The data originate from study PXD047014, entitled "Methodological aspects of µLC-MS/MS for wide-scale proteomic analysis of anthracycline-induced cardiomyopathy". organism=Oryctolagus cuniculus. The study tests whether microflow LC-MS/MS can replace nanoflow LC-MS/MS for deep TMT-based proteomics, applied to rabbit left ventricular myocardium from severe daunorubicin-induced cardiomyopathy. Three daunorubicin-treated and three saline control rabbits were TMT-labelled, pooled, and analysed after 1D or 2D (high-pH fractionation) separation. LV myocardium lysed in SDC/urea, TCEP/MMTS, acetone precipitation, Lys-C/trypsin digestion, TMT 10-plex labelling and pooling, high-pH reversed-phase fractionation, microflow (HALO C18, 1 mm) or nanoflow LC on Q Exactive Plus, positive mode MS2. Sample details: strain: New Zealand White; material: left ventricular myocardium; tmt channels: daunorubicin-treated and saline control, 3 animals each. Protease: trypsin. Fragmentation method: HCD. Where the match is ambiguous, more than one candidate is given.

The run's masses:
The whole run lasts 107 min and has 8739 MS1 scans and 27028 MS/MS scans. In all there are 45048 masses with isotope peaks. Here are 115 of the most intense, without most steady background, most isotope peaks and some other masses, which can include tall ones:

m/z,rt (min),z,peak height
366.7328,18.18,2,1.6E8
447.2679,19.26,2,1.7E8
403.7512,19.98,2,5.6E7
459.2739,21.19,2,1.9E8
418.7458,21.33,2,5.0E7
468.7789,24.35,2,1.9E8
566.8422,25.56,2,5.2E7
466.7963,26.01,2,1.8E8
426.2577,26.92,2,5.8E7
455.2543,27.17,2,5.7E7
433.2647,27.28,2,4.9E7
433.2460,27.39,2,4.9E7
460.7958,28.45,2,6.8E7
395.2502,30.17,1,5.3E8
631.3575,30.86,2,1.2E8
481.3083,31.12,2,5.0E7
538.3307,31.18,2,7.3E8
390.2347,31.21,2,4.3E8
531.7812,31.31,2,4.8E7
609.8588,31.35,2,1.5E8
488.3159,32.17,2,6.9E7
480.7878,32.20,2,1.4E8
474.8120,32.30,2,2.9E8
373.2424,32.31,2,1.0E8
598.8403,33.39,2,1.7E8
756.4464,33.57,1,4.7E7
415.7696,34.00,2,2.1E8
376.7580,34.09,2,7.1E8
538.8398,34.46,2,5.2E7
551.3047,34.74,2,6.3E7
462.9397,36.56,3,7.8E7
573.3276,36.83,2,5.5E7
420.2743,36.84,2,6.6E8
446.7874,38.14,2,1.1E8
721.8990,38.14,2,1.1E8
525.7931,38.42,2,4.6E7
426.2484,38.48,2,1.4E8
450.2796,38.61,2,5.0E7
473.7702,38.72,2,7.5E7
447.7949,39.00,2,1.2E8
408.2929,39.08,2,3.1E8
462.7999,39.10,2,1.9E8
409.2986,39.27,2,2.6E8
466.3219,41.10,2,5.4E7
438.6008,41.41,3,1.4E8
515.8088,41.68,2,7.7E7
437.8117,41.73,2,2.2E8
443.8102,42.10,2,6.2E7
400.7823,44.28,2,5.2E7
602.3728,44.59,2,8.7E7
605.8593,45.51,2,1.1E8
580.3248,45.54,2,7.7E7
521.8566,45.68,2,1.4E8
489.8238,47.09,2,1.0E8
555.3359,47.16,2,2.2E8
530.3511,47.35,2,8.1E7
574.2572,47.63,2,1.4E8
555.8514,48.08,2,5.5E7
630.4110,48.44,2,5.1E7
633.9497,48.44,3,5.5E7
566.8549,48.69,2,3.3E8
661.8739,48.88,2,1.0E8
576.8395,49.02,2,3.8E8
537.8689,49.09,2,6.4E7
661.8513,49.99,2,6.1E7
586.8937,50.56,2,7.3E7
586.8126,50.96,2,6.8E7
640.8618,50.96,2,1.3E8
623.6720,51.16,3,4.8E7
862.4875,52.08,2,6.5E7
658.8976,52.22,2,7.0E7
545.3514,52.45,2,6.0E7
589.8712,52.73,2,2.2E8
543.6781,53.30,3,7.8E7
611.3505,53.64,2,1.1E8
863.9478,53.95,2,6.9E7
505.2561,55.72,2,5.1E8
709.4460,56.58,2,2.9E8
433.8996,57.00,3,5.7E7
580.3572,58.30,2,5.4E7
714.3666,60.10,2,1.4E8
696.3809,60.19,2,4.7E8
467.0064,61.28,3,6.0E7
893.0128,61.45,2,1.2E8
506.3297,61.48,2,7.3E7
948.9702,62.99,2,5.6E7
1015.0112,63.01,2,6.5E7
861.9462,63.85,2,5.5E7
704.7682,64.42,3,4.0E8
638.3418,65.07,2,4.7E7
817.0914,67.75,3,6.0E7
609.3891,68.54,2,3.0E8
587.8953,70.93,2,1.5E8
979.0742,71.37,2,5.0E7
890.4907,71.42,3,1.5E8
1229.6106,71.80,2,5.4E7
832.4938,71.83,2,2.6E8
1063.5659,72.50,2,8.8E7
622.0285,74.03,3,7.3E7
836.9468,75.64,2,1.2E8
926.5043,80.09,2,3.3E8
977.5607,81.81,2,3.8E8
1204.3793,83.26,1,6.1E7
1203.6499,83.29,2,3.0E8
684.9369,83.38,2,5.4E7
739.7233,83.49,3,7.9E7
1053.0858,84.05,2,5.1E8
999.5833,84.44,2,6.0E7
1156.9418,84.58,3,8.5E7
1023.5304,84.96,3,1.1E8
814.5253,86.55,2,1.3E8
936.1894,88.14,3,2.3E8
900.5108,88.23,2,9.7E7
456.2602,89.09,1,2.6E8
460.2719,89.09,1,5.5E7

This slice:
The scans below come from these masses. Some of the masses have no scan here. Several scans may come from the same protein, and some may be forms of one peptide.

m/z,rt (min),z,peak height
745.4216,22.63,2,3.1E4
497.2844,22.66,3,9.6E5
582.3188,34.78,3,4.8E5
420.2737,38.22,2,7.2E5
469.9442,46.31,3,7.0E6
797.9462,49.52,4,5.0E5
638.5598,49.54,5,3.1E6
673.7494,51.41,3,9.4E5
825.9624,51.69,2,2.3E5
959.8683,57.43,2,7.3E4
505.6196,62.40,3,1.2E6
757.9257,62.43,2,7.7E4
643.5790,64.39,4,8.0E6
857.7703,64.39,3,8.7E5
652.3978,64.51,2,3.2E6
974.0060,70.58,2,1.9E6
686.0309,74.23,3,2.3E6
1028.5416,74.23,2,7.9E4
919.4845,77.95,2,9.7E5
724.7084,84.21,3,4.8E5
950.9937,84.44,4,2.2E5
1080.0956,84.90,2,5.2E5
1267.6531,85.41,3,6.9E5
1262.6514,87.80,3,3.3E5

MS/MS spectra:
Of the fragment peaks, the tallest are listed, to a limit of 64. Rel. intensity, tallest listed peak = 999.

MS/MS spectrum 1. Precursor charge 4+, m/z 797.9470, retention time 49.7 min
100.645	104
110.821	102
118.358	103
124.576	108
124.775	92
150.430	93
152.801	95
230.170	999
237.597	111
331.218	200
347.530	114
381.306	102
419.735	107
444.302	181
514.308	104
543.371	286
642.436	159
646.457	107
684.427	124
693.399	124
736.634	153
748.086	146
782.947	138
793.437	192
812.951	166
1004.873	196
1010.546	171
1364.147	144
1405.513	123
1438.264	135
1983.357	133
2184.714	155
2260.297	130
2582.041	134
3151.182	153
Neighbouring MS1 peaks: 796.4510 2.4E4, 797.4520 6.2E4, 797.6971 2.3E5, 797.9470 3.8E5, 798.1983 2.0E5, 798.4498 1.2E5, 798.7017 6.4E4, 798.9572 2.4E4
First choice: (+229.16)-TLVVHEK(+229.16)EDDLGK(+229.16)GGNDESTK(+229.16) via the M+1 peak, probability 85%
From: Superoxide dismutase [Cu-Zn] (SOD1, P09212)
Peak assignments:
* 230.170 = whole tag
* 331.218 = b(1)
* 444.302 = b(2)
* 543.371 = b(3)
* 642.436 = b(4)
* 693.399 = y(4)
* 793.437 = p-NH3(4+)
* 812.951 = b(10)(2+)

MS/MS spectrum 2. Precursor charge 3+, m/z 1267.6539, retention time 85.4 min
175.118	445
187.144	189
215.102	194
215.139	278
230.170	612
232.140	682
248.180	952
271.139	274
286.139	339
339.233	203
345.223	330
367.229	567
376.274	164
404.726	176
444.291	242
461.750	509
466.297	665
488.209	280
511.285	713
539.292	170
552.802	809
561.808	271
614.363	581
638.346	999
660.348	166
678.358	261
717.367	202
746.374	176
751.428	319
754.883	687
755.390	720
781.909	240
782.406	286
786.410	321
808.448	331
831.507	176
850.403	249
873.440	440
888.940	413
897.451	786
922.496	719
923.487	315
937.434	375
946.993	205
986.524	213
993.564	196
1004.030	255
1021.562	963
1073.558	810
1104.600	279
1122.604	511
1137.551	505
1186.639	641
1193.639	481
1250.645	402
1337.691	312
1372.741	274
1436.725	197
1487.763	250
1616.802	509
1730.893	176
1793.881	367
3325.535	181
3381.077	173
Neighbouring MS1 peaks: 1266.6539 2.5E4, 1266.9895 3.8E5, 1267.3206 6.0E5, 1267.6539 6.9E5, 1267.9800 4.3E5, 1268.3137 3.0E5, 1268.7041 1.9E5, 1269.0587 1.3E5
First choice: (+229.16)-HVGDLGNVTAGSNGVADVLIEDSVISLSGDM(+15.99)SVIGR via the M+2 peak, probability 99%
From: Superoxide dismutase [Cu-Zn] (SOD1, P09212)
Peak assignments:
* 175.118 = y(1)
* 215.102 = internal DV
* 230.170 = whole tag
* 232.140 = y(2)
* 271.139 = internal GNV
* 286.139 = internal GDL
* 339.233 = a(1)
* 345.223 = y(3)
* 367.229 = b(1)
* 404.726 = b(6)(2+)
* 444.291 = y(4)
* 461.750 = b(7)(2+)
* 466.297 = b(2)
* 511.285 = b(8)(2+)
* 552.802 = b(9)-H2O(2+)
* 561.808 = b(9)(2+)
* 614.363 = y(6)-CH4SO
* 638.346 = b(4)
* 660.348 = y(6)-H2O
* 678.358 = y(6)
* 717.367 = b(13)-H2O(2+)
* 746.374 = b(14)-NH3(2+)
* 751.428 = b(5)
* 754.883 = b(14)(2+)
* 755.390 = b(14)(2+) 13C
* 786.410 = y(8)-CH4SO
* 808.448 = b(6)
* 850.403 = y(8)
* 873.440 = y(9)-CH4SO
* 888.940 = b(17)-NH3(2+)
* 897.451 = b(17)(2+)
* 922.496 = b(7)
* 937.434 = y(9)
* 946.993 = b(18)(2+)
* 986.524 = y(10)-CH4SO
* 993.564 = a(8)
* 1021.562 = b(8)
* 1073.558 = y(11)-CH4SO
* 1104.600 = b(9)-H2O
* 1122.604 = b(9)
* 1137.551 = y(11)
* 1186.639 = y(12)-CH4SO
* 1193.639 = b(10)
* 1337.691 = b(12)
* 1372.741 = y(14)-CH4SO
* 1436.725 = y(14)
* 1487.763 = y(15)-CH4SO
* 1616.802 = y(16)-CH4SO
* 1793.881 = b(17)

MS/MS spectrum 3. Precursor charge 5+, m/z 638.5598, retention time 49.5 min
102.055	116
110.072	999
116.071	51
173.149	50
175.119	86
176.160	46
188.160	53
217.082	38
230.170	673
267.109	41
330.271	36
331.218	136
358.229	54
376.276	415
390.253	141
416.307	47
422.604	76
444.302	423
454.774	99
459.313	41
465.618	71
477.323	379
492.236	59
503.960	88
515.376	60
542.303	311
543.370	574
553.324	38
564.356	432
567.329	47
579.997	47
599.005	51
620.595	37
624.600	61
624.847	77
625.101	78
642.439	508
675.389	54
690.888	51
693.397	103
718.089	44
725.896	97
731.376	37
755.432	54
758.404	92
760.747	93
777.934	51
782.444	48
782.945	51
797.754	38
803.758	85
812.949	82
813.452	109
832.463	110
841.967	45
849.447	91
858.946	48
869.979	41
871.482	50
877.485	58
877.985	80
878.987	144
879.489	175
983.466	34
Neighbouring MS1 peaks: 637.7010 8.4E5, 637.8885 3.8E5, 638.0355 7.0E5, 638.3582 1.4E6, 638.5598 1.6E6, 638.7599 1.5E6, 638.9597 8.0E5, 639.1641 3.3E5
First choice: (+229.16)-TLVVHEK(+229.16)EDDLGK(+229.16)GGNDESTK(+229.16) via the M+1 peak, probability 99%
From: Superoxide dismutase [Cu-Zn] (SOD1, P09212)
Peak assignments:
* 102.055 = Imm-E
* 110.072 = Imm-H
* 217.082 = internal ES
* 230.170 = whole tag
* 267.109 = internal HE
* 331.218 = b(1)
* 376.276 = y(1)
* 390.253 = b(5)(2+)
* 416.307 = a(2)
* 422.604 = b(7)(3+)
* 444.302 = b(2)
* 454.774 = b(6)(2+)
* 459.313 = y(2)-H2O
* 465.618 = b(8)(3+)
* 477.323 = y(2)
* 503.960 = b(9)(3+)
* 515.376 = a(3)
* 542.303 = b(10)(3+)
* 543.370 = b(3)
* 564.356 = y(3)
* 579.997 = b(11)(3+)
* 599.005 = b(12)(3+)
* 642.439 = b(4)
* 675.389 = y(4)-H2O
* 693.397 = y(4)
* 718.089 = b(13)(3+)
* 725.896 = y(10)(2+)
* 731.376 = internal EK(+229.16)ED
* 755.432 = b(9)(2+)
* 760.747 = y(15)(3+)
* 782.444 = y(11)(2+)
* 782.945 = y(11)(2+) 13C
* 803.758 = y(16)(3+)
* 812.949 = b(10)(2+)
* 813.452 = b(10)(2+) 13C
* 832.463 = b(17)(3+)
* 849.447 = y(17)(3+)

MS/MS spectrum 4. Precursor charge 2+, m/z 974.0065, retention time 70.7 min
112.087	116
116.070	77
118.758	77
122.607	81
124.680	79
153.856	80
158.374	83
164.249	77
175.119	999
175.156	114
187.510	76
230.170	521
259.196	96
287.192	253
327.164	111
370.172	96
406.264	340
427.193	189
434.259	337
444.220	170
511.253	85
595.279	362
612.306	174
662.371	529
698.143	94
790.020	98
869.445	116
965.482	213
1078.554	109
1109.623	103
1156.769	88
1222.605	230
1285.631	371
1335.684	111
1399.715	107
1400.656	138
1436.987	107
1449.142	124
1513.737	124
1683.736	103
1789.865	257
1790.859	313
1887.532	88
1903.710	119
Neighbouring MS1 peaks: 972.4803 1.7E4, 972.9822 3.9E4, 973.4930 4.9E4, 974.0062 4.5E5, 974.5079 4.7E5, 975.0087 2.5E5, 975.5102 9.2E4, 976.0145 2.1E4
First choice: (+229.16)-GFLDSSELSGLPAGPDR, probability 99%
From: Elongation factor Ts, mitochondrial (TSFM, A0A5F9D5I7)
Peak assignments:
* 112.087 = Imm-R-NH3
* 175.119 = y(1)
* 230.170 = whole tag
* 259.196 = a(1)
* 287.192 = b(1)
* 370.172 = y(3)-NH3
* 406.264 = a(2)
* 427.193 = y(4)-NH3
* 434.259 = b(2)
* 444.220 = y(4)
* 595.279 = y(6)-NH3
* 612.306 = y(6)
* 662.371 = b(4)
* 869.445 = y(9)
* 965.482 = b(7)
* 1078.554 = b(8)
* 1222.605 = b(10)
* 1285.631 = y(13)
* 1335.684 = b(11)
* 1400.656 = y(14)
* 1513.737 = y(15)

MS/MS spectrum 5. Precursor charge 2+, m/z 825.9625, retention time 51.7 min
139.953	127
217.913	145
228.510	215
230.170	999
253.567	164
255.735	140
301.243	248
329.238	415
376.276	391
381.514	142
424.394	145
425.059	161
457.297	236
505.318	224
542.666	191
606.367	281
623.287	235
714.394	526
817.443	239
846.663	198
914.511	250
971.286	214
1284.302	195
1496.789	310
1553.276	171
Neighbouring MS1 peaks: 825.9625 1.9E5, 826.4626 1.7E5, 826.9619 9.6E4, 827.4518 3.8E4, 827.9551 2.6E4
First choice: (+229.16)-VQEQLSMTEK(+229.16), probability 95%
From: Leucine zipper transcription factor-like protein 1 (LZTFL1, G1SYN3)
Peak assignments:
* 230.170 = whole tag
* 301.243 = a(1)
* 329.238 = b(1)
* 376.276 = y(1)
* 457.297 = b(2)
* 505.318 = y(2)
* 606.367 = y(3)
* 714.394 = b(4)
* 817.443 = p-NH3(2+)
* 914.511 = b(6)

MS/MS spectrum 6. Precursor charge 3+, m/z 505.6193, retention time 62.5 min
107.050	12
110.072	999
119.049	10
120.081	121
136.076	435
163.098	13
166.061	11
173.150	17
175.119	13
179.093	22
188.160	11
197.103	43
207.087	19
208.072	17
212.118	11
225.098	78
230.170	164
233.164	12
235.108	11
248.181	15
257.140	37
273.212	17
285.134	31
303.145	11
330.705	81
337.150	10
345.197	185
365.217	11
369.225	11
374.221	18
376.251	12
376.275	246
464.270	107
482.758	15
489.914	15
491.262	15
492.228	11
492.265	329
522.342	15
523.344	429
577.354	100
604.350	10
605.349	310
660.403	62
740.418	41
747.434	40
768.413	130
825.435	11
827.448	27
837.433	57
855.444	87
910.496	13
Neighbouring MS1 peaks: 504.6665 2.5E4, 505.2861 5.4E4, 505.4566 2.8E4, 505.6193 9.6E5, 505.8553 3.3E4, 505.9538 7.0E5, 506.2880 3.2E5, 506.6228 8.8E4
First choice: (+229.16)-DFLYSHFK(+229.16), probability 99%
From: Leukotriene A(4) hydrolase (LTA4H, G1SP54)
Peak assignments:
* 110.072 = Imm-H
* 120.081 = Imm-F
* 136.076 = Imm-Y
* 197.103 = internal SH-CO
* 207.087 = internal SH-H2O
* 225.098 = internal SH
* 230.170 = whole tag
* 257.140 = internal HF-CO
* 285.134 = internal HF
* 330.705 = y(3)(2+)
* 345.197 = b(1)
* 365.217 = y(4)-H2O(2+)
* 374.221 = y(4)(2+)
* 376.275 = y(1)
* 464.270 = a(2)
* 492.265 = b(2)
* 523.344 = y(2)
* 577.354 = a(3)
* 605.349 = b(3)
* 660.403 = y(3)
* 740.418 = a(4)
* 747.434 = y(4)
* 768.413 = b(4)
* 827.448 = a(5)
* 837.433 = b(5)-H2O
* 855.444 = b(5)
* 910.496 = y(5)

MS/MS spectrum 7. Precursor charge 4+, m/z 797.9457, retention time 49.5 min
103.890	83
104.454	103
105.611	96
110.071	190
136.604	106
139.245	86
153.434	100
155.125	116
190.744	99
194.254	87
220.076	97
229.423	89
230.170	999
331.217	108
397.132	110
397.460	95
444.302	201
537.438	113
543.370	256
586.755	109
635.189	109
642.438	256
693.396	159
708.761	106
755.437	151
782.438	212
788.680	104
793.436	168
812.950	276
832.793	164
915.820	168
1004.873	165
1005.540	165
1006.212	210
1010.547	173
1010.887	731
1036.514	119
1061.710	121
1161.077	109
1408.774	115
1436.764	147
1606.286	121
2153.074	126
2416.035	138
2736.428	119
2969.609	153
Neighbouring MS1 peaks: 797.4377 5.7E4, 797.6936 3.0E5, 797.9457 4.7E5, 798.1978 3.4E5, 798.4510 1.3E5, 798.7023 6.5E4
First choice: (+229.16)-TLVVHEK(+229.16)EDDLGK(+229.16)GGNDESTK(+229.16) via the M+1 peak, probability 90%
From: Superoxide dismutase [Cu-Zn] (SOD1, P09212)
Peak assignments:
* 110.071 = Imm-H
* 230.170 = whole tag
* 331.217 = b(1)
* 444.302 = b(2)
* 543.370 = b(3)
* 642.438 = b(4)
* 693.396 = y(4)
* 755.437 = b(9)(2+)
* 782.438 = y(11)(2+)
* 793.436 = p-NH3(4+)
* 812.950 = b(10)(2+)
* 1036.514 = y(8)

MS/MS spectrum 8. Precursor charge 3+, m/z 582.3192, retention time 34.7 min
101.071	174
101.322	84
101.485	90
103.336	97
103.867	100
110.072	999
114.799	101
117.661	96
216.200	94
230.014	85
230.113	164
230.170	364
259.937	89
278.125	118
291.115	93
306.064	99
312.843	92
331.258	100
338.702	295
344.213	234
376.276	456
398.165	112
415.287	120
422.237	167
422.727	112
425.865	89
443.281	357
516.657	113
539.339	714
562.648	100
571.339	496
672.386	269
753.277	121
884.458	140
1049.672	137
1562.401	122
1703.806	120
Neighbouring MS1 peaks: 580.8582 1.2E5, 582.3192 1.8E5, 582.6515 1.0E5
First choice: (+229.16)-NVQTPDQGHYK(+229.16), probability 99%
From: Prostaglandin F2 receptor negative regulator (PTGFRN, G1SDN9)
Peak assignments:
* 101.071 = Imm-Q
* 110.072 = Imm-H
* 230.113 = internal QT
* 230.170 = whole tag
* 338.702 = y(3)(2+)
* 344.213 = b(1)
* 376.276 = y(1)
* 398.165 = internal PDQG
* 415.287 = a(2)
* 422.727 = y(5)-NH3(2+)
* 443.281 = b(2)
* 539.339 = y(2)
* 571.339 = b(3)
* 672.386 = b(4)
* 884.458 = b(6)

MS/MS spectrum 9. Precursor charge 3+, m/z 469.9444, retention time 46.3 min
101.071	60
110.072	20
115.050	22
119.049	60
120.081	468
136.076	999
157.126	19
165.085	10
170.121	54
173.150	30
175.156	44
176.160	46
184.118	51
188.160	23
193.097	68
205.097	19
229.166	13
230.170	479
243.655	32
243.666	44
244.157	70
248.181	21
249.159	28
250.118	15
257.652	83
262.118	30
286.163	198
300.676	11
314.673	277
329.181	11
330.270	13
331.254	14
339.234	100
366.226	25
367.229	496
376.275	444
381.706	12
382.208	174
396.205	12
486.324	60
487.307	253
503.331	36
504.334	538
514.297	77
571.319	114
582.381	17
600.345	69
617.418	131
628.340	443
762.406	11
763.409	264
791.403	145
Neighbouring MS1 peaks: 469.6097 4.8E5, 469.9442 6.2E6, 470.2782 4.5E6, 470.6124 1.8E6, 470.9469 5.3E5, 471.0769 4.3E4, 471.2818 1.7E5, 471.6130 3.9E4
First choice: (+229.16)-HFGGYIQK(+229.16), probability 99%
From: Troponin T, cardiac muscle (TNNT2, P09741)
Peak assignments:
* 101.071 = Imm-Q
* 110.072 = Imm-H
* 115.050 = internal GG
* 120.081 = Imm-F
* 136.076 = Imm-Y
* 184.118 = b(1)(2+)
* 205.097 = internal FG
* 230.170 = whole tag
* 244.157 = y(2)-NH3(2+)
* 257.652 = b(2)(2+)
* 262.118 = internal FGG
* 286.163 = b(3)(2+)
* 314.673 = b(4)(2+)
* 339.234 = a(1)
* 367.229 = b(1)
* 376.275 = y(1)
* 396.205 = b(5)(2+)
* 486.324 = y(2)-H2O
* 487.307 = y(2)-NH3
* 504.334 = y(2)
* 514.297 = b(2)
* 571.319 = b(3)
* 600.345 = a(4)
* 617.418 = y(3)
* 628.340 = b(4)
* 763.409 = a(5)
* 791.403 = b(5)

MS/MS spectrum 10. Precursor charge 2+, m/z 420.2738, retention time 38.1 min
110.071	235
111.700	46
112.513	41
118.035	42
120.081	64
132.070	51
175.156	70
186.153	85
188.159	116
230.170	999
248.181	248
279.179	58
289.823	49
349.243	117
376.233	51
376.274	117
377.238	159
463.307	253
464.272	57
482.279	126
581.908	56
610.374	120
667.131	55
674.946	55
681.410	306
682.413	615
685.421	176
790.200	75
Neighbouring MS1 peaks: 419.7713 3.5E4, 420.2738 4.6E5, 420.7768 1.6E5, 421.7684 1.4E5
First choice: none found

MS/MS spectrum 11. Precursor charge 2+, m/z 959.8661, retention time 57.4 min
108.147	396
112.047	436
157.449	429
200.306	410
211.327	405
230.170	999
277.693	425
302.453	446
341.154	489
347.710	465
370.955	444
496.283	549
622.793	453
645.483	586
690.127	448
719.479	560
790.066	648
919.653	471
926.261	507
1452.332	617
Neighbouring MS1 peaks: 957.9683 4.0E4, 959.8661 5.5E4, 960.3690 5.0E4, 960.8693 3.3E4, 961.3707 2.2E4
First choice: none found

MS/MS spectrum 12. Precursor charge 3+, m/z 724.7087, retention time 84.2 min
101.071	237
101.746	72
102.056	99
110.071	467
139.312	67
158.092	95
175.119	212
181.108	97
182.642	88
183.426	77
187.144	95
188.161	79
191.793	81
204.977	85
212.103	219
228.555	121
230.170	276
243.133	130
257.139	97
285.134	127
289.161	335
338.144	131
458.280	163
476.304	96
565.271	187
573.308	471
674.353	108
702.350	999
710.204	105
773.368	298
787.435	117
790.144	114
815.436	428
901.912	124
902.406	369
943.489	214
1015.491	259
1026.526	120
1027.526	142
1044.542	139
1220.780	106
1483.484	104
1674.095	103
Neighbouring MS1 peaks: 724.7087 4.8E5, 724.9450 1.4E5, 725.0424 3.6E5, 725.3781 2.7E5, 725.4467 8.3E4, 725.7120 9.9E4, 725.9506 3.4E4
First choice: (+229.16)-DLN(+0.98)ELQTLIEAHFENR, probability 99%
From: Troponin T, cardiac muscle (TNNT2, P09741)
Peak assignments:
* 101.071 = Imm-Q
* 102.056 = Imm-E
* 110.071 = Imm-H
* 158.092 = y(1)-NH3
* 175.119 = y(1)
* 230.170 = whole tag
* 243.133 = internal EL
* 257.139 = internal HF-CO
* 285.134 = internal HF
* 289.161 = y(2)
* 338.144 = internal EAH
* 458.280 = b(2)
* 565.271 = y(4)
* 573.308 = b(3)
* 674.353 = a(4)
* 702.350 = b(4)
* 773.368 = y(6)
* 787.435 = a(5)
* 815.436 = b(5)
* 902.406 = y(7)
* 943.489 = b(6)
* 1015.491 = y(8)
* 1026.526 = b(7)-H2O
* 1027.526 = b(7)-H2O 13C
* 1044.542 = b(7)

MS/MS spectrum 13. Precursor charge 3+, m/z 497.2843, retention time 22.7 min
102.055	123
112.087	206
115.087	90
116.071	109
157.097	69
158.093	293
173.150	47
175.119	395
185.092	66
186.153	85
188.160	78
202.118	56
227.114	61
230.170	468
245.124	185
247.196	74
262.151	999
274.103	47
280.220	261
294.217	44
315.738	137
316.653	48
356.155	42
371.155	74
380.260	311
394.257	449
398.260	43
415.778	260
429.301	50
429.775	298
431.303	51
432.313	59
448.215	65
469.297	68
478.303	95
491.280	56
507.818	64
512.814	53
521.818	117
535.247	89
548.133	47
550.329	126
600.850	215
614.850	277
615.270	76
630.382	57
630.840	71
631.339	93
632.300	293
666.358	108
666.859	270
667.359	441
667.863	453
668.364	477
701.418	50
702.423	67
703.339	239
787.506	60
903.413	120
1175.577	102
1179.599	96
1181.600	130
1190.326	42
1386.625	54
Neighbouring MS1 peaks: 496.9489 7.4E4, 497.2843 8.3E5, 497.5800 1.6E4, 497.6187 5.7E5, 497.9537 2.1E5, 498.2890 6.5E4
First choice: (+229.16)-K(+229.16)AEAPSGESR, probability 99%
From: Eukaryotic translation initiation factor 3 subunit C (EIF3C, G1U971)
Peak assignments:
* 102.055 = Imm-E
* 112.087 = Imm-R-NH3
* 157.097 = internal PS-CO
* 158.093 = y(1)-NH3
* 175.119 = y(1)
* 185.092 = internal PS
* 230.170 = whole tag
* 245.124 = y(2)-NH3
* 262.151 = y(2)
* 274.103 = internal SGE
* 294.217 = b(1)(2+)
* 316.653 = y(6)(2+)
* 371.155 = internal PSGE
* 394.257 = b(3)(2+)
* 429.775 = b(4)(2+)
* 448.215 = y(4)
* 469.297 = b(5)-H2O(2+)
* 478.303 = b(5)(2+)
* 491.280 = p-H2O(3+)
* 512.814 = b(6)-H2O(2+)
* 521.818 = b(6)(2+)
* 535.247 = y(5)
* 550.329 = b(7)(2+)
* 614.850 = b(8)(2+)
* 615.270 = y(6)-NH3
* 632.300 = y(6)
* 703.339 = y(7)
* 787.506 = b(3)
* 903.413 = y(9)

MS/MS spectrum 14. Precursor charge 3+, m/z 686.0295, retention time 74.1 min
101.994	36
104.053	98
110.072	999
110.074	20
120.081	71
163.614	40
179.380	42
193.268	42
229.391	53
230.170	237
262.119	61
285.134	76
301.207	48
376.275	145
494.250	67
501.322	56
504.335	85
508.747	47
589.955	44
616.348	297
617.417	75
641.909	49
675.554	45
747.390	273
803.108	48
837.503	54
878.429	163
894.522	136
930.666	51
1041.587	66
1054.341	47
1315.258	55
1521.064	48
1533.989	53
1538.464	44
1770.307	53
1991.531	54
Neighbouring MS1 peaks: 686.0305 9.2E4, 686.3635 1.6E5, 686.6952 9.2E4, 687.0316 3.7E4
Relative to scan 9, the neutral mass is about 648.26 Da heavier. The peaks in common include scan 9's y(1), y(2) and y(3).
First choice: (+229.16)-ALSN(+0.98)MMHFGGYIQK(+229.16), probability 99%
From: Troponin T, cardiac muscle (TNNT2, P09741)
Peak assignments:
* 104.053 = Imm-M
* 110.072 = Imm-H
* 120.081 = Imm-F
* 230.170 = whole tag
* 262.119 = internal FGG
* 285.134 = internal HF
* 301.207 = b(1)
* 376.275 = y(1)
* 501.322 = b(3)
* 504.335 = y(2)
* 616.348 = b(4)
* 617.417 = y(3)
* 747.390 = b(5)
* 837.503 = y(5)
* 878.429 = b(6)
* 894.522 = y(6)
* 1041.587 = y(7)

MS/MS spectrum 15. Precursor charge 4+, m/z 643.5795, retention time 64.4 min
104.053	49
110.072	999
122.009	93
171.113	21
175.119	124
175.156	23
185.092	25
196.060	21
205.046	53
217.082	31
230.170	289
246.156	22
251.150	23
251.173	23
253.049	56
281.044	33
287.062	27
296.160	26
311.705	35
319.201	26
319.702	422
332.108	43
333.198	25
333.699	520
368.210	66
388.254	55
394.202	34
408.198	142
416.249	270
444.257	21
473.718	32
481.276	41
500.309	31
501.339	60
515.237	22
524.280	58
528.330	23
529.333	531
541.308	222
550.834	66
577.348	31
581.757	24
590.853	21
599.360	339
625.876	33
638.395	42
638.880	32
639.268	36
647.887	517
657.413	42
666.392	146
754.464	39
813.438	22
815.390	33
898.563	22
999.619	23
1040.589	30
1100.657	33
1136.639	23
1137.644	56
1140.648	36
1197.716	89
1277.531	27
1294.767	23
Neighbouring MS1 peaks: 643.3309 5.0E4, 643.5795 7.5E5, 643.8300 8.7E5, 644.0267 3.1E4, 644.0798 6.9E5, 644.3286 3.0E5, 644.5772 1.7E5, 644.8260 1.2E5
First choice: (+229.16)-WLHC(+45.99)MTDDPPTTK(+229.16)PPTAR, probability 99%
From: NADH dehydrogenase [ubiquinone] 1 alpha subcomplex subunit 12 (NDUFA12, A0A5F9CX27)
Peak assignments:
* 104.053 = Imm-M
* 110.072 = Imm-H
* 175.119 = y(1)
* 217.082 = internal TD
* 230.170 = whole tag
* 246.156 = y(2)
* 251.150 = internal LH
* 253.049 = internal C(+45.99)M-CO
* 281.044 = internal C(+45.99)M
* 287.062 = internal HC(+45.99)
* 296.160 = internal PPT
* 332.108 = internal TDD
* 333.699 = b(3)(2+)
* 388.254 = a(1)
* 408.198 = b(4)(2+)
* 416.249 = b(1)
* 444.257 = y(4)
* 473.718 = b(5)(2+)
* 500.309 = y(7)(2+)
* 501.339 = a(2)
* 515.237 = b(6)-H2O(2+)
* 524.280 = y(5)-NH3
* 529.333 = b(2)
* 541.308 = y(5)
* 550.834 = y(8)(2+)
* 581.757 = b(7)(2+)
* 590.853 = y(9)-NH3(2+)
* 599.360 = y(9)(2+)
* 638.395 = a(3)
* 638.880 = y(10)-H2O(2+)
* 639.268 = b(8)(2+)
* 647.887 = y(10)(2+)
* 657.413 = internal PTTK(+229.16)
* 666.392 = b(3)
* 754.464 = internal PPTTK(+229.16)
* 813.438 = y(13)(2+)
* 815.390 = b(4)
* 898.563 = y(6)
* 999.619 = y(7)
* 1100.657 = y(8)
* 1197.716 = y(9)
* 1277.531 = b(8)
* 1294.767 = y(10)

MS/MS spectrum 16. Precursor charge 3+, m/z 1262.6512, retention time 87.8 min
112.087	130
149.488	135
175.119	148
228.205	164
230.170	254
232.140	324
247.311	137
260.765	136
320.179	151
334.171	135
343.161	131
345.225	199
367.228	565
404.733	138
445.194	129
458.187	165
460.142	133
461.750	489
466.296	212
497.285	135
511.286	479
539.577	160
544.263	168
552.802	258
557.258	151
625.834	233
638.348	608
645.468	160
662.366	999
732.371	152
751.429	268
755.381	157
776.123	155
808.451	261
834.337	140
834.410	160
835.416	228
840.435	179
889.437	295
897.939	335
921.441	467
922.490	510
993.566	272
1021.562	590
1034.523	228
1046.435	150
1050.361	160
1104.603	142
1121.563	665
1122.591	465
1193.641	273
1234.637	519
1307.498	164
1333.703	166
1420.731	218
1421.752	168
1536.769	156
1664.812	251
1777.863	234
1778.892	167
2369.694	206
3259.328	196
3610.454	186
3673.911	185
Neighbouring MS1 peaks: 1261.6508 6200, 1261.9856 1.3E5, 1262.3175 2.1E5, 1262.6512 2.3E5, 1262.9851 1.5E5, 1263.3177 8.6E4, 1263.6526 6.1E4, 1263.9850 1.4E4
First choice: (+229.16)-HVGDLGNVTAGSN(+0.98)GVADVLIEDSVISLSGDMSVIGR via the M+2 peak, probability 90%
From: Superoxide dismutase [Cu-Zn] (SOD1, P09212)
Peak assignments:
* 112.087 = Imm-R-NH3
* 175.119 = y(1)
* 230.170 = whole tag
* 232.140 = y(2)
* 343.161 = internal GDLG
* 345.225 = y(3)
* 367.228 = b(1)
* 404.733 = b(6)(2+)
* 445.194 = internal IEDS
* 461.750 = b(7)(2+)
* 466.296 = b(2)
* 511.286 = b(8)(2+)
* 552.802 = b(9)-H2O(2+)
* 625.834 = b(11)(2+)
* 638.348 = b(4)
* 662.366 = y(6)
* 751.429 = b(5)
* 755.381 = b(14)(2+)
* 808.451 = b(6)
* 834.410 = y(8)
* 835.416 = y(8) 13C
* 840.435 = b(16)(2+)
* 889.437 = y(17)(2+)
* 897.939 = b(17)(2+)
* 921.441 = y(9)
* 922.490 = b(7)
* 993.566 = a(8)
* 1021.562 = b(8)
* 1034.523 = y(10)
* 1104.603 = b(9)-H2O
* 1121.563 = y(11)
* 1122.591 = b(9)
* 1193.641 = b(10)
* 1234.637 = y(12)
* 1333.703 = y(13)
* 1420.731 = y(14)
* 1664.812 = y(16)
* 1777.863 = b(17)-NH3

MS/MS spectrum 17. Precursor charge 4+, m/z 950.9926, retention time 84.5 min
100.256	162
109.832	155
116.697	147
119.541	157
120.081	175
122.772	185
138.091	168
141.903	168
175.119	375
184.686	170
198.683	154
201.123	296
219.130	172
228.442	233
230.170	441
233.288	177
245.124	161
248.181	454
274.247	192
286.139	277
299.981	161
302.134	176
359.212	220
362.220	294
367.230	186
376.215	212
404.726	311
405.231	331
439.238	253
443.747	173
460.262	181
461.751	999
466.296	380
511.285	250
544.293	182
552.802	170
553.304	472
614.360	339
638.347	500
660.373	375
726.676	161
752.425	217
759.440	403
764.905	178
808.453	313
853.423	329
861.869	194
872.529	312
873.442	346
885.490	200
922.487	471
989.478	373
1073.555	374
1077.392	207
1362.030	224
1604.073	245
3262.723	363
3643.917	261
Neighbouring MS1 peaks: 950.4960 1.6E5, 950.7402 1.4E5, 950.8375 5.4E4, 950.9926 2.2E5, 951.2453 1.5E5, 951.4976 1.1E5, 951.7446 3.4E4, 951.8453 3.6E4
First choice: (+229.16)-HVGDLGNVTAGSNGVADVLIEDSVISLSGDM(+15.99)SVIGR via the M+2 peak, probability 50%; alternatively (+229.16)-HVGDLGNVTAGSN(+0.98)GVADVLIEDSVISLSGDM(+15.99)SVIGR via the M+1 peak, probability 10%
Either deamidation, or the instrument picked a heavier isotope.
From: Superoxide dismutase [Cu-Zn] (SOD1, P09212), if the peptide is right
Peak assignments (top candidate):
* 175.119 = y(1)
* 230.170 = whole tag
* 286.139 = internal GDL
* 302.134 = internal DSV
* 367.230 = b(1)
* 376.215 = b(5)(2+)
* 404.726 = b(6)(2+)
* 405.231 = b(6)(2+) 13C
* 461.751 = b(7)(2+)
* 466.296 = b(2)
* 511.285 = b(8)(2+)
* 552.802 = b(9)-H2O(2+)
* 553.304 = b(9)-NH3(2+)
* 614.360 = y(6)-CH4SO
* 638.347 = b(4)
* 808.453 = b(6)
* 873.442 = y(9)-CH4SO
* 922.487 = b(7)
* 1073.555 = y(11)-CH4SO

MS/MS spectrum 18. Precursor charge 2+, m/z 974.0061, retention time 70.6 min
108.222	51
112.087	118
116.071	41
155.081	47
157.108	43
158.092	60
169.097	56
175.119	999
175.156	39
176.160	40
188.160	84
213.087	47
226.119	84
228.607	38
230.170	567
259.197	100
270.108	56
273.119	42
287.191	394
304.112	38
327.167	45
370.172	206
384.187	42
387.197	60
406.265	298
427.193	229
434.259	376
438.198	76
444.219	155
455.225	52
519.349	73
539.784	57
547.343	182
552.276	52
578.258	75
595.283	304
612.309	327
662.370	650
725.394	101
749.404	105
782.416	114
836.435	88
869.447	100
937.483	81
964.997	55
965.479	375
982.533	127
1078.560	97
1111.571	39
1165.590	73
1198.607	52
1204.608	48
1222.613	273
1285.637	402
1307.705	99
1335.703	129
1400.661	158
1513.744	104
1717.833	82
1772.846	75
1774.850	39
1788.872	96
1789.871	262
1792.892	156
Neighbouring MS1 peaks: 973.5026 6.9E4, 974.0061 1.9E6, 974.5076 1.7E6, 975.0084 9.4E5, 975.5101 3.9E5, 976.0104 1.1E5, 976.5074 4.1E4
Same precursor as scan 4 and at about the same time. Shared peaks include that scan's b(11), y(1), y(4), y(6), y(9), y(13), y(14) and y(15).
First choice: (+229.16)-GFLDSSELSGLPAGPDR, probability 99%
From: Elongation factor Ts, mitochondrial (TSFM, A0A5F9D5I7)
Peak assignments:
* 112.087 = Imm-R-NH3
* 155.081 = internal GP
* 157.108 = y(1)-H2O
* 158.092 = y(1)-NH3
* 169.097 = internal PA
* 175.119 = y(1)
* 213.087 = internal PD
* 226.119 = internal PAG
* 230.170 = whole tag
* 259.197 = a(1)
* 270.108 = internal GPD
* 273.119 = y(2)-NH3
* 287.191 = b(1)
* 304.112 = internal SSE
* 370.172 = y(3)-NH3
* 387.197 = y(3)
* 406.265 = a(2)
* 427.193 = y(4)-NH3
* 434.259 = b(2)
* 438.198 = internal PAGPD
* 444.219 = y(4)
* 519.349 = a(3)
* 547.343 = b(3)
* 595.283 = y(6)-NH3
* 612.309 = y(6)
* 662.370 = b(4)
* 725.394 = y(7)
* 749.404 = b(5)
* 782.416 = y(8)
* 836.435 = b(6)
* 869.447 = y(9)
* 937.483 = a(7)
* 964.997 = p-H2O(2+)
* 965.479 = b(7)
* 982.533 = y(10)
* 1078.560 = b(8)
* 1111.571 = y(11)
* 1165.590 = b(9)
* 1198.607 = y(12)
* 1204.608 = b(10)-H2O
* 1222.613 = b(10)
* 1285.637 = y(13)
* 1307.705 = a(11)
* 1335.703 = b(11)
* 1400.661 = y(14)
* 1513.744 = y(15)

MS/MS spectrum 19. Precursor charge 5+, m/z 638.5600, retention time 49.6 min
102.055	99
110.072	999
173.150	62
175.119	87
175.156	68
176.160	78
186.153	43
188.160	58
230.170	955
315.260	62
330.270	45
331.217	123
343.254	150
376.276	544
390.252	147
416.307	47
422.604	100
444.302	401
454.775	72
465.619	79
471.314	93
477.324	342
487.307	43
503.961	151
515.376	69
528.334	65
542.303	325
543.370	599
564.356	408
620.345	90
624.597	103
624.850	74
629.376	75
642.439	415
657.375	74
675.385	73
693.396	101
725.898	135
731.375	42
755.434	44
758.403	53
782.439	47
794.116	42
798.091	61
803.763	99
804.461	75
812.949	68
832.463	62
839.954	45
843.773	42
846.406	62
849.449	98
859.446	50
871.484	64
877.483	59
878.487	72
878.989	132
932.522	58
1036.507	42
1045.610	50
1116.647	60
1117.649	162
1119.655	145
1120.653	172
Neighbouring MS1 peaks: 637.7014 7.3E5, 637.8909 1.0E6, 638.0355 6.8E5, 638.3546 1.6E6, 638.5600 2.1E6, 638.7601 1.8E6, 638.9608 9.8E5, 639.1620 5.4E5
First choice: (+229.16)-TLVVHEK(+229.16)EDDLGK(+229.16)GGNDESTK(+229.16) via the M+1 peak, probability 99%
From: Superoxide dismutase [Cu-Zn] (SOD1, P09212)
Peak assignments:
* 102.055 = Imm-E
* 110.072 = Imm-H
* 230.170 = whole tag
* 331.217 = b(1)
* 376.276 = y(1)
* 390.252 = b(5)(2+)
* 416.307 = a(2)
* 422.604 = b(7)(3+)
* 444.302 = b(2)
* 454.775 = b(6)(2+)
* 465.619 = b(8)(3+)
* 477.324 = y(2)
* 487.307 = internal EK(+229.16)
* 503.961 = b(9)(3+)
* 515.376 = a(3)
* 542.303 = b(10)(3+)
* 543.370 = b(3)
* 564.356 = y(3)
* 642.439 = b(4)
* 675.385 = y(4)-H2O
* 693.396 = y(4)
* 725.898 = y(10)(2+)
* 731.375 = internal EK(+229.16)ED
* 755.434 = b(9)(2+)
* 782.439 = y(11)(2+)
* 794.116 = b(16)(3+)
* 803.763 = y(16)(3+)
* 812.949 = b(10)(2+)
* 832.463 = b(17)(3+)
* 839.954 = y(12)(2+)
* 849.449 = y(17)(3+)
* 1036.507 = y(8)

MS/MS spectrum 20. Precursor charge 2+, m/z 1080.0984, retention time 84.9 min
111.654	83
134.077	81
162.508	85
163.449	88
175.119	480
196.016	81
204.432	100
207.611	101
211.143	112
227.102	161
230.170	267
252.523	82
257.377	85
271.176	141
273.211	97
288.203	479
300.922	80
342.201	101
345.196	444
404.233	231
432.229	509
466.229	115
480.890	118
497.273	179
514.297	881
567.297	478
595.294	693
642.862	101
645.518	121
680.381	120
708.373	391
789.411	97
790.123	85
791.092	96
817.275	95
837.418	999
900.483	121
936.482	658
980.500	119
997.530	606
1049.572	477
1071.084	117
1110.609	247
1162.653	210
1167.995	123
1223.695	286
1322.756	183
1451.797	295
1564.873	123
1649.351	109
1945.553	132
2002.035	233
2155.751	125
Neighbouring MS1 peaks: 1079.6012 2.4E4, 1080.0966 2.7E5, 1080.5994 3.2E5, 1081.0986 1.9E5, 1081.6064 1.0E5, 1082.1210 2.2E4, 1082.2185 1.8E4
First choice: (+229.16)-DSYIEVLLPLGSEPELR, probability 99%
From: Acyl-CoA thioesterase 9 (ACOT9, A0A5F9DF97)
Peak assignments:
* 175.119 = y(1)
* 211.143 = internal LP
* 227.102 = internal EP
* 230.170 = whole tag
* 271.176 = y(2)-NH3
* 288.203 = y(2)
* 342.201 = internal IEV
* 345.196 = b(1)
* 404.233 = a(2)
* 432.229 = b(2)
* 497.273 = y(4)-NH3
* 514.297 = y(4)
* 567.297 = a(3)
* 595.294 = b(3)
* 680.381 = a(4)
* 708.373 = b(4)
* 837.418 = b(5)
* 900.483 = y(8)
* 936.482 = b(6)
* 980.500 = y(9)-NH3
* 997.530 = y(9)
* 1049.572 = b(7)
* 1071.084 = p-H2O(2+)
* 1110.609 = y(10)
* 1162.653 = b(8)
* 1223.695 = y(11)
* 1322.756 = y(12)
* 1451.797 = y(13)
* 1564.873 = y(14)

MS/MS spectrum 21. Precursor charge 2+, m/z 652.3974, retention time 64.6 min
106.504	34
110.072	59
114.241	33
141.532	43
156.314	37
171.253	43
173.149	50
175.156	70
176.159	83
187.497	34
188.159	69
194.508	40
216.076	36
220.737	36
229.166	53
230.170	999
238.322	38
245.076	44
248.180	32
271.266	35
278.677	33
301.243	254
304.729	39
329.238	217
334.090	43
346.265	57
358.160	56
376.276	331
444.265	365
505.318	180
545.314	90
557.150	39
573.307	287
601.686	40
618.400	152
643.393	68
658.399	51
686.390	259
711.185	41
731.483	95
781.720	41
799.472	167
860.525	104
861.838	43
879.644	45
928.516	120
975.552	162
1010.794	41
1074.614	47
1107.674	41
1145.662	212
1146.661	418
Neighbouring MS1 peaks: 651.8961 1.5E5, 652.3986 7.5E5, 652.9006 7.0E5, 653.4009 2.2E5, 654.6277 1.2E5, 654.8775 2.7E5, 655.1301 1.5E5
First choice: (+229.16)-VDELLEK(+229.16), probability 99%
From: 5'-nucleotidase (A1BN59)
Peak assignments:
* 230.170 = whole tag
* 245.076 = internal DE
* 301.243 = a(1)
* 329.238 = b(1)
* 358.160 = internal DEL
* 376.276 = y(1)
* 444.265 = b(2)
* 505.318 = y(2)
* 545.314 = a(3)
* 573.307 = b(3)
* 618.400 = y(3)
* 643.393 = p-H2O(2+)
* 658.399 = a(4)
* 686.390 = b(4)
* 731.483 = y(4)
* 799.472 = b(5)
* 860.525 = y(5)
* 928.516 = b(6)
* 975.552 = y(6)

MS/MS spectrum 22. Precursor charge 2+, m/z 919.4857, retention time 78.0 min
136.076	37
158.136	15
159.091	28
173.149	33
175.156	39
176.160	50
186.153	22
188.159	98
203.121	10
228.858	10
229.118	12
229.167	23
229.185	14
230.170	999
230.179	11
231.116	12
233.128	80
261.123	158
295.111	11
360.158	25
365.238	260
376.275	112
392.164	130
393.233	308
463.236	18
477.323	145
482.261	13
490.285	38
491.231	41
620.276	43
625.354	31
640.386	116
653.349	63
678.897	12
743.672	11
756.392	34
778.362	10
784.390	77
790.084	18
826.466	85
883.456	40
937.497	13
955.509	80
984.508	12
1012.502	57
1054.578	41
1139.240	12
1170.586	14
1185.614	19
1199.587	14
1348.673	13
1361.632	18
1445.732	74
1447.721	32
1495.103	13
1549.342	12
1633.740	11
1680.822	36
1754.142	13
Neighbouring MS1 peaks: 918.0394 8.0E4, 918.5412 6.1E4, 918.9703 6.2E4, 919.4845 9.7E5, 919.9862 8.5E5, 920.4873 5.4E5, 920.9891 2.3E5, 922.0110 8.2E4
First choice: (+229.16)-YPYMVEWYTK(+229.16), probability 99%
From: 5'-nucleotidase (A1BN59)
Peak assignments:
* 136.076 = Imm-Y
* 159.091 = Imm-W
* 203.121 = internal MV-CO
* 229.118 = internal VE
* 230.170 = whole tag
* 231.116 = internal MV
* 233.128 = internal PY-CO
* 261.123 = internal PY
* 295.111 = internal YM
* 360.158 = internal MVE
* 365.238 = a(1)
* 376.275 = y(1)
* 392.164 = internal PYM
* 393.233 = b(1)
* 477.323 = y(2)
* 490.285 = b(2)
* 491.231 = internal PYMV
* 620.276 = internal PYMVE
* 625.354 = a(3)
* 640.386 = y(3)
* 653.349 = b(3)
* 756.392 = a(4)
* 784.390 = b(4)
* 826.466 = y(4)
* 883.456 = b(5)
* 937.497 = y(5)-H2O
* 955.509 = y(5)
* 984.508 = a(6)
* 1012.502 = b(6)
* 1054.578 = y(6)
* 1185.614 = y(7)
* 1348.673 = y(8)
* 1361.632 = b(8)
* 1445.732 = y(9)

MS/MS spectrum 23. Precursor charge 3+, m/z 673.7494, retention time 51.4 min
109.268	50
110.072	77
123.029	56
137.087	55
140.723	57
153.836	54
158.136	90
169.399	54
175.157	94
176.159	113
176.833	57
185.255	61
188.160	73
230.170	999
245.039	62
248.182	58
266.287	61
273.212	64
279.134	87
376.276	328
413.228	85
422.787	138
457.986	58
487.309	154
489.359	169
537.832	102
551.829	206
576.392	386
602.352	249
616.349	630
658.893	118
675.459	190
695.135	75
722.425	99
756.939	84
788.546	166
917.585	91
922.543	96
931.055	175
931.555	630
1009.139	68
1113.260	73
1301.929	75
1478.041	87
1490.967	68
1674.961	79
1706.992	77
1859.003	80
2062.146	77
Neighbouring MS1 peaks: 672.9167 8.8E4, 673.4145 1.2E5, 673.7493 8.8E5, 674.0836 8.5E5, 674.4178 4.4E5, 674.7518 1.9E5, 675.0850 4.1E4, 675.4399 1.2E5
First choice: (+229.16)-KK(+229.16)EEEELVSLK(+229.16), probability 80%; alternatively K(+229.16)K(+229.16)EEEELVSLK(+229.16), probability 15%
These differ only in where the modification sits.
From: Troponin T, cardiac muscle (TNNT2, P09741)
Peak assignments (top candidate):
* 230.170 = whole tag
* 376.276 = y(1)
* 422.787 = b(3)(2+)
* 487.309 = b(4)(2+)
* 489.359 = y(2)
* 551.829 = b(5)(2+)
* 576.392 = y(3)
* 616.349 = b(6)(2+)
* 675.459 = y(4)
* 722.425 = b(8)(2+)
* 756.939 = b(9)-H2O(2+)
* 788.546 = y(5)
* 917.585 = y(6)

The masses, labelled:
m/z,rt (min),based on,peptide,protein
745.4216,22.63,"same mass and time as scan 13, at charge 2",(+229.16)-K(+229.16)AEAPSGESR,EIF3C
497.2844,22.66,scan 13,(+229.16)-K(+229.16)AEAPSGESR,EIF3C
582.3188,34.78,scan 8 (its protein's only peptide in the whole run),(+229.16)-NVQTPDQGHYK(+229.16),PTGFRN (rests on one peptide)
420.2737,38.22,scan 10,unknown,-
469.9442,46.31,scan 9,(+229.16)-HFGGYIQK(+229.16),TNNT2
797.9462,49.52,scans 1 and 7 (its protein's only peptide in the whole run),(+229.16)-TLVVHEK(+229.16)EDDLGK(+229.16)GGNDESTK(+229.16) via the M+1 peak,SOD1 (rests on one peptide)
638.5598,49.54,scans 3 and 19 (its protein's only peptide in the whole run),(+229.16)-TLVVHEK(+229.16)EDDLGK(+229.16)GGNDESTK(+229.16) via the M+1 peak,SOD1 (rests on one peptide)
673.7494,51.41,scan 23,(+229.16)-KK(+229.16)EEEELVSLK(+229.16) (site uncertain),TNNT2
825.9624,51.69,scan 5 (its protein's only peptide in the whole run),(+229.16)-VQEQLSMTEK(+229.16),LZTFL1 (rests on one peptide)
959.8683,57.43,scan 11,unknown,-
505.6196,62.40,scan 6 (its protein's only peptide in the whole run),(+229.16)-DFLYSHFK(+229.16),LTA4H (rests on one peptide)
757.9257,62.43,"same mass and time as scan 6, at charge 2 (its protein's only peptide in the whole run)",(+229.16)-DFLYSHFK(+229.16),LTA4H (rests on one peptide)
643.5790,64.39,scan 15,(+229.16)-WLHC(+45.99)MTDDPPTTK(+229.16)PPTAR,NDUFA12
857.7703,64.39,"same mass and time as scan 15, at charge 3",(+229.16)-WLHC(+45.99)MTDDPPTTK(+229.16)PPTAR,NDUFA12
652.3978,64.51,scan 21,(+229.16)-VDELLEK(+229.16),5'-nucleotidase (A1BN59)
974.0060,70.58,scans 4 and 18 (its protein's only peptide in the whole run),(+229.16)-GFLDSSELSGLPAGPDR,TSFM (rests on one peptide)
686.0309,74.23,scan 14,(+229.16)-ALSN(+0.98)MMHFGGYIQK(+229.16),TNNT2
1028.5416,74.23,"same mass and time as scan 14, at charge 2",(+229.16)-ALSN(+0.98)MMHFGGYIQK(+229.16),TNNT2
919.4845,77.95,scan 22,(+229.16)-YPYMVEWYTK(+229.16),5'-nucleotidase (A1BN59)
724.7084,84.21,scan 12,(+229.16)-DLN(+0.98)ELQTLIEAHFENR,TNNT2
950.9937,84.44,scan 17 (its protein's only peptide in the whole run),(+229.16)-HVGDLGNVTAGSNGVADVLIEDSVISLSGDM(+15.99)SVIGR via the M+2 peak (only a guess),"SOD1, if the peptide is right (rests on one peptide)"
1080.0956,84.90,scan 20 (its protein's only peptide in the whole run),(+229.16)-DSYIEVLLPLGSEPELR,ACOT9 (rests on one peptide)
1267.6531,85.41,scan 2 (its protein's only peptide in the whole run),(+229.16)-HVGDLGNVTAGSNGVADVLIEDSVISLSGDM(+15.99)SVIGR via the M+2 peak,SOD1 (rests on one peptide)
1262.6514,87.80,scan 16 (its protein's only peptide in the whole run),(+229.16)-HVGDLGNVTAGSN(+0.98)GVADVLIEDSVISLSGDMSVIGR via the M+2 peak,SOD1 (rests on one peptide)

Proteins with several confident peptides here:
- Scans 1, 2, 3, 7, 16 and 19: 2 peptides of Superoxide dismutase [Cu-Zn] (SOD1, P09212). These scans cover residues 80-136 of its 153 residues. Scan 17 may belong here too.
- Scans 9, 12, 14 and 23: 4 peptides of Troponin T, cardiac muscle (TNNT2, P09741). These scans cover residues 112-138 and 190-203 of its 301 residues.
- Scans 21 and 22: 2 peptides of 5'-nucleotidase (A1BN59). These scans cover residues 107-116 and 265-271 of its 297 residues.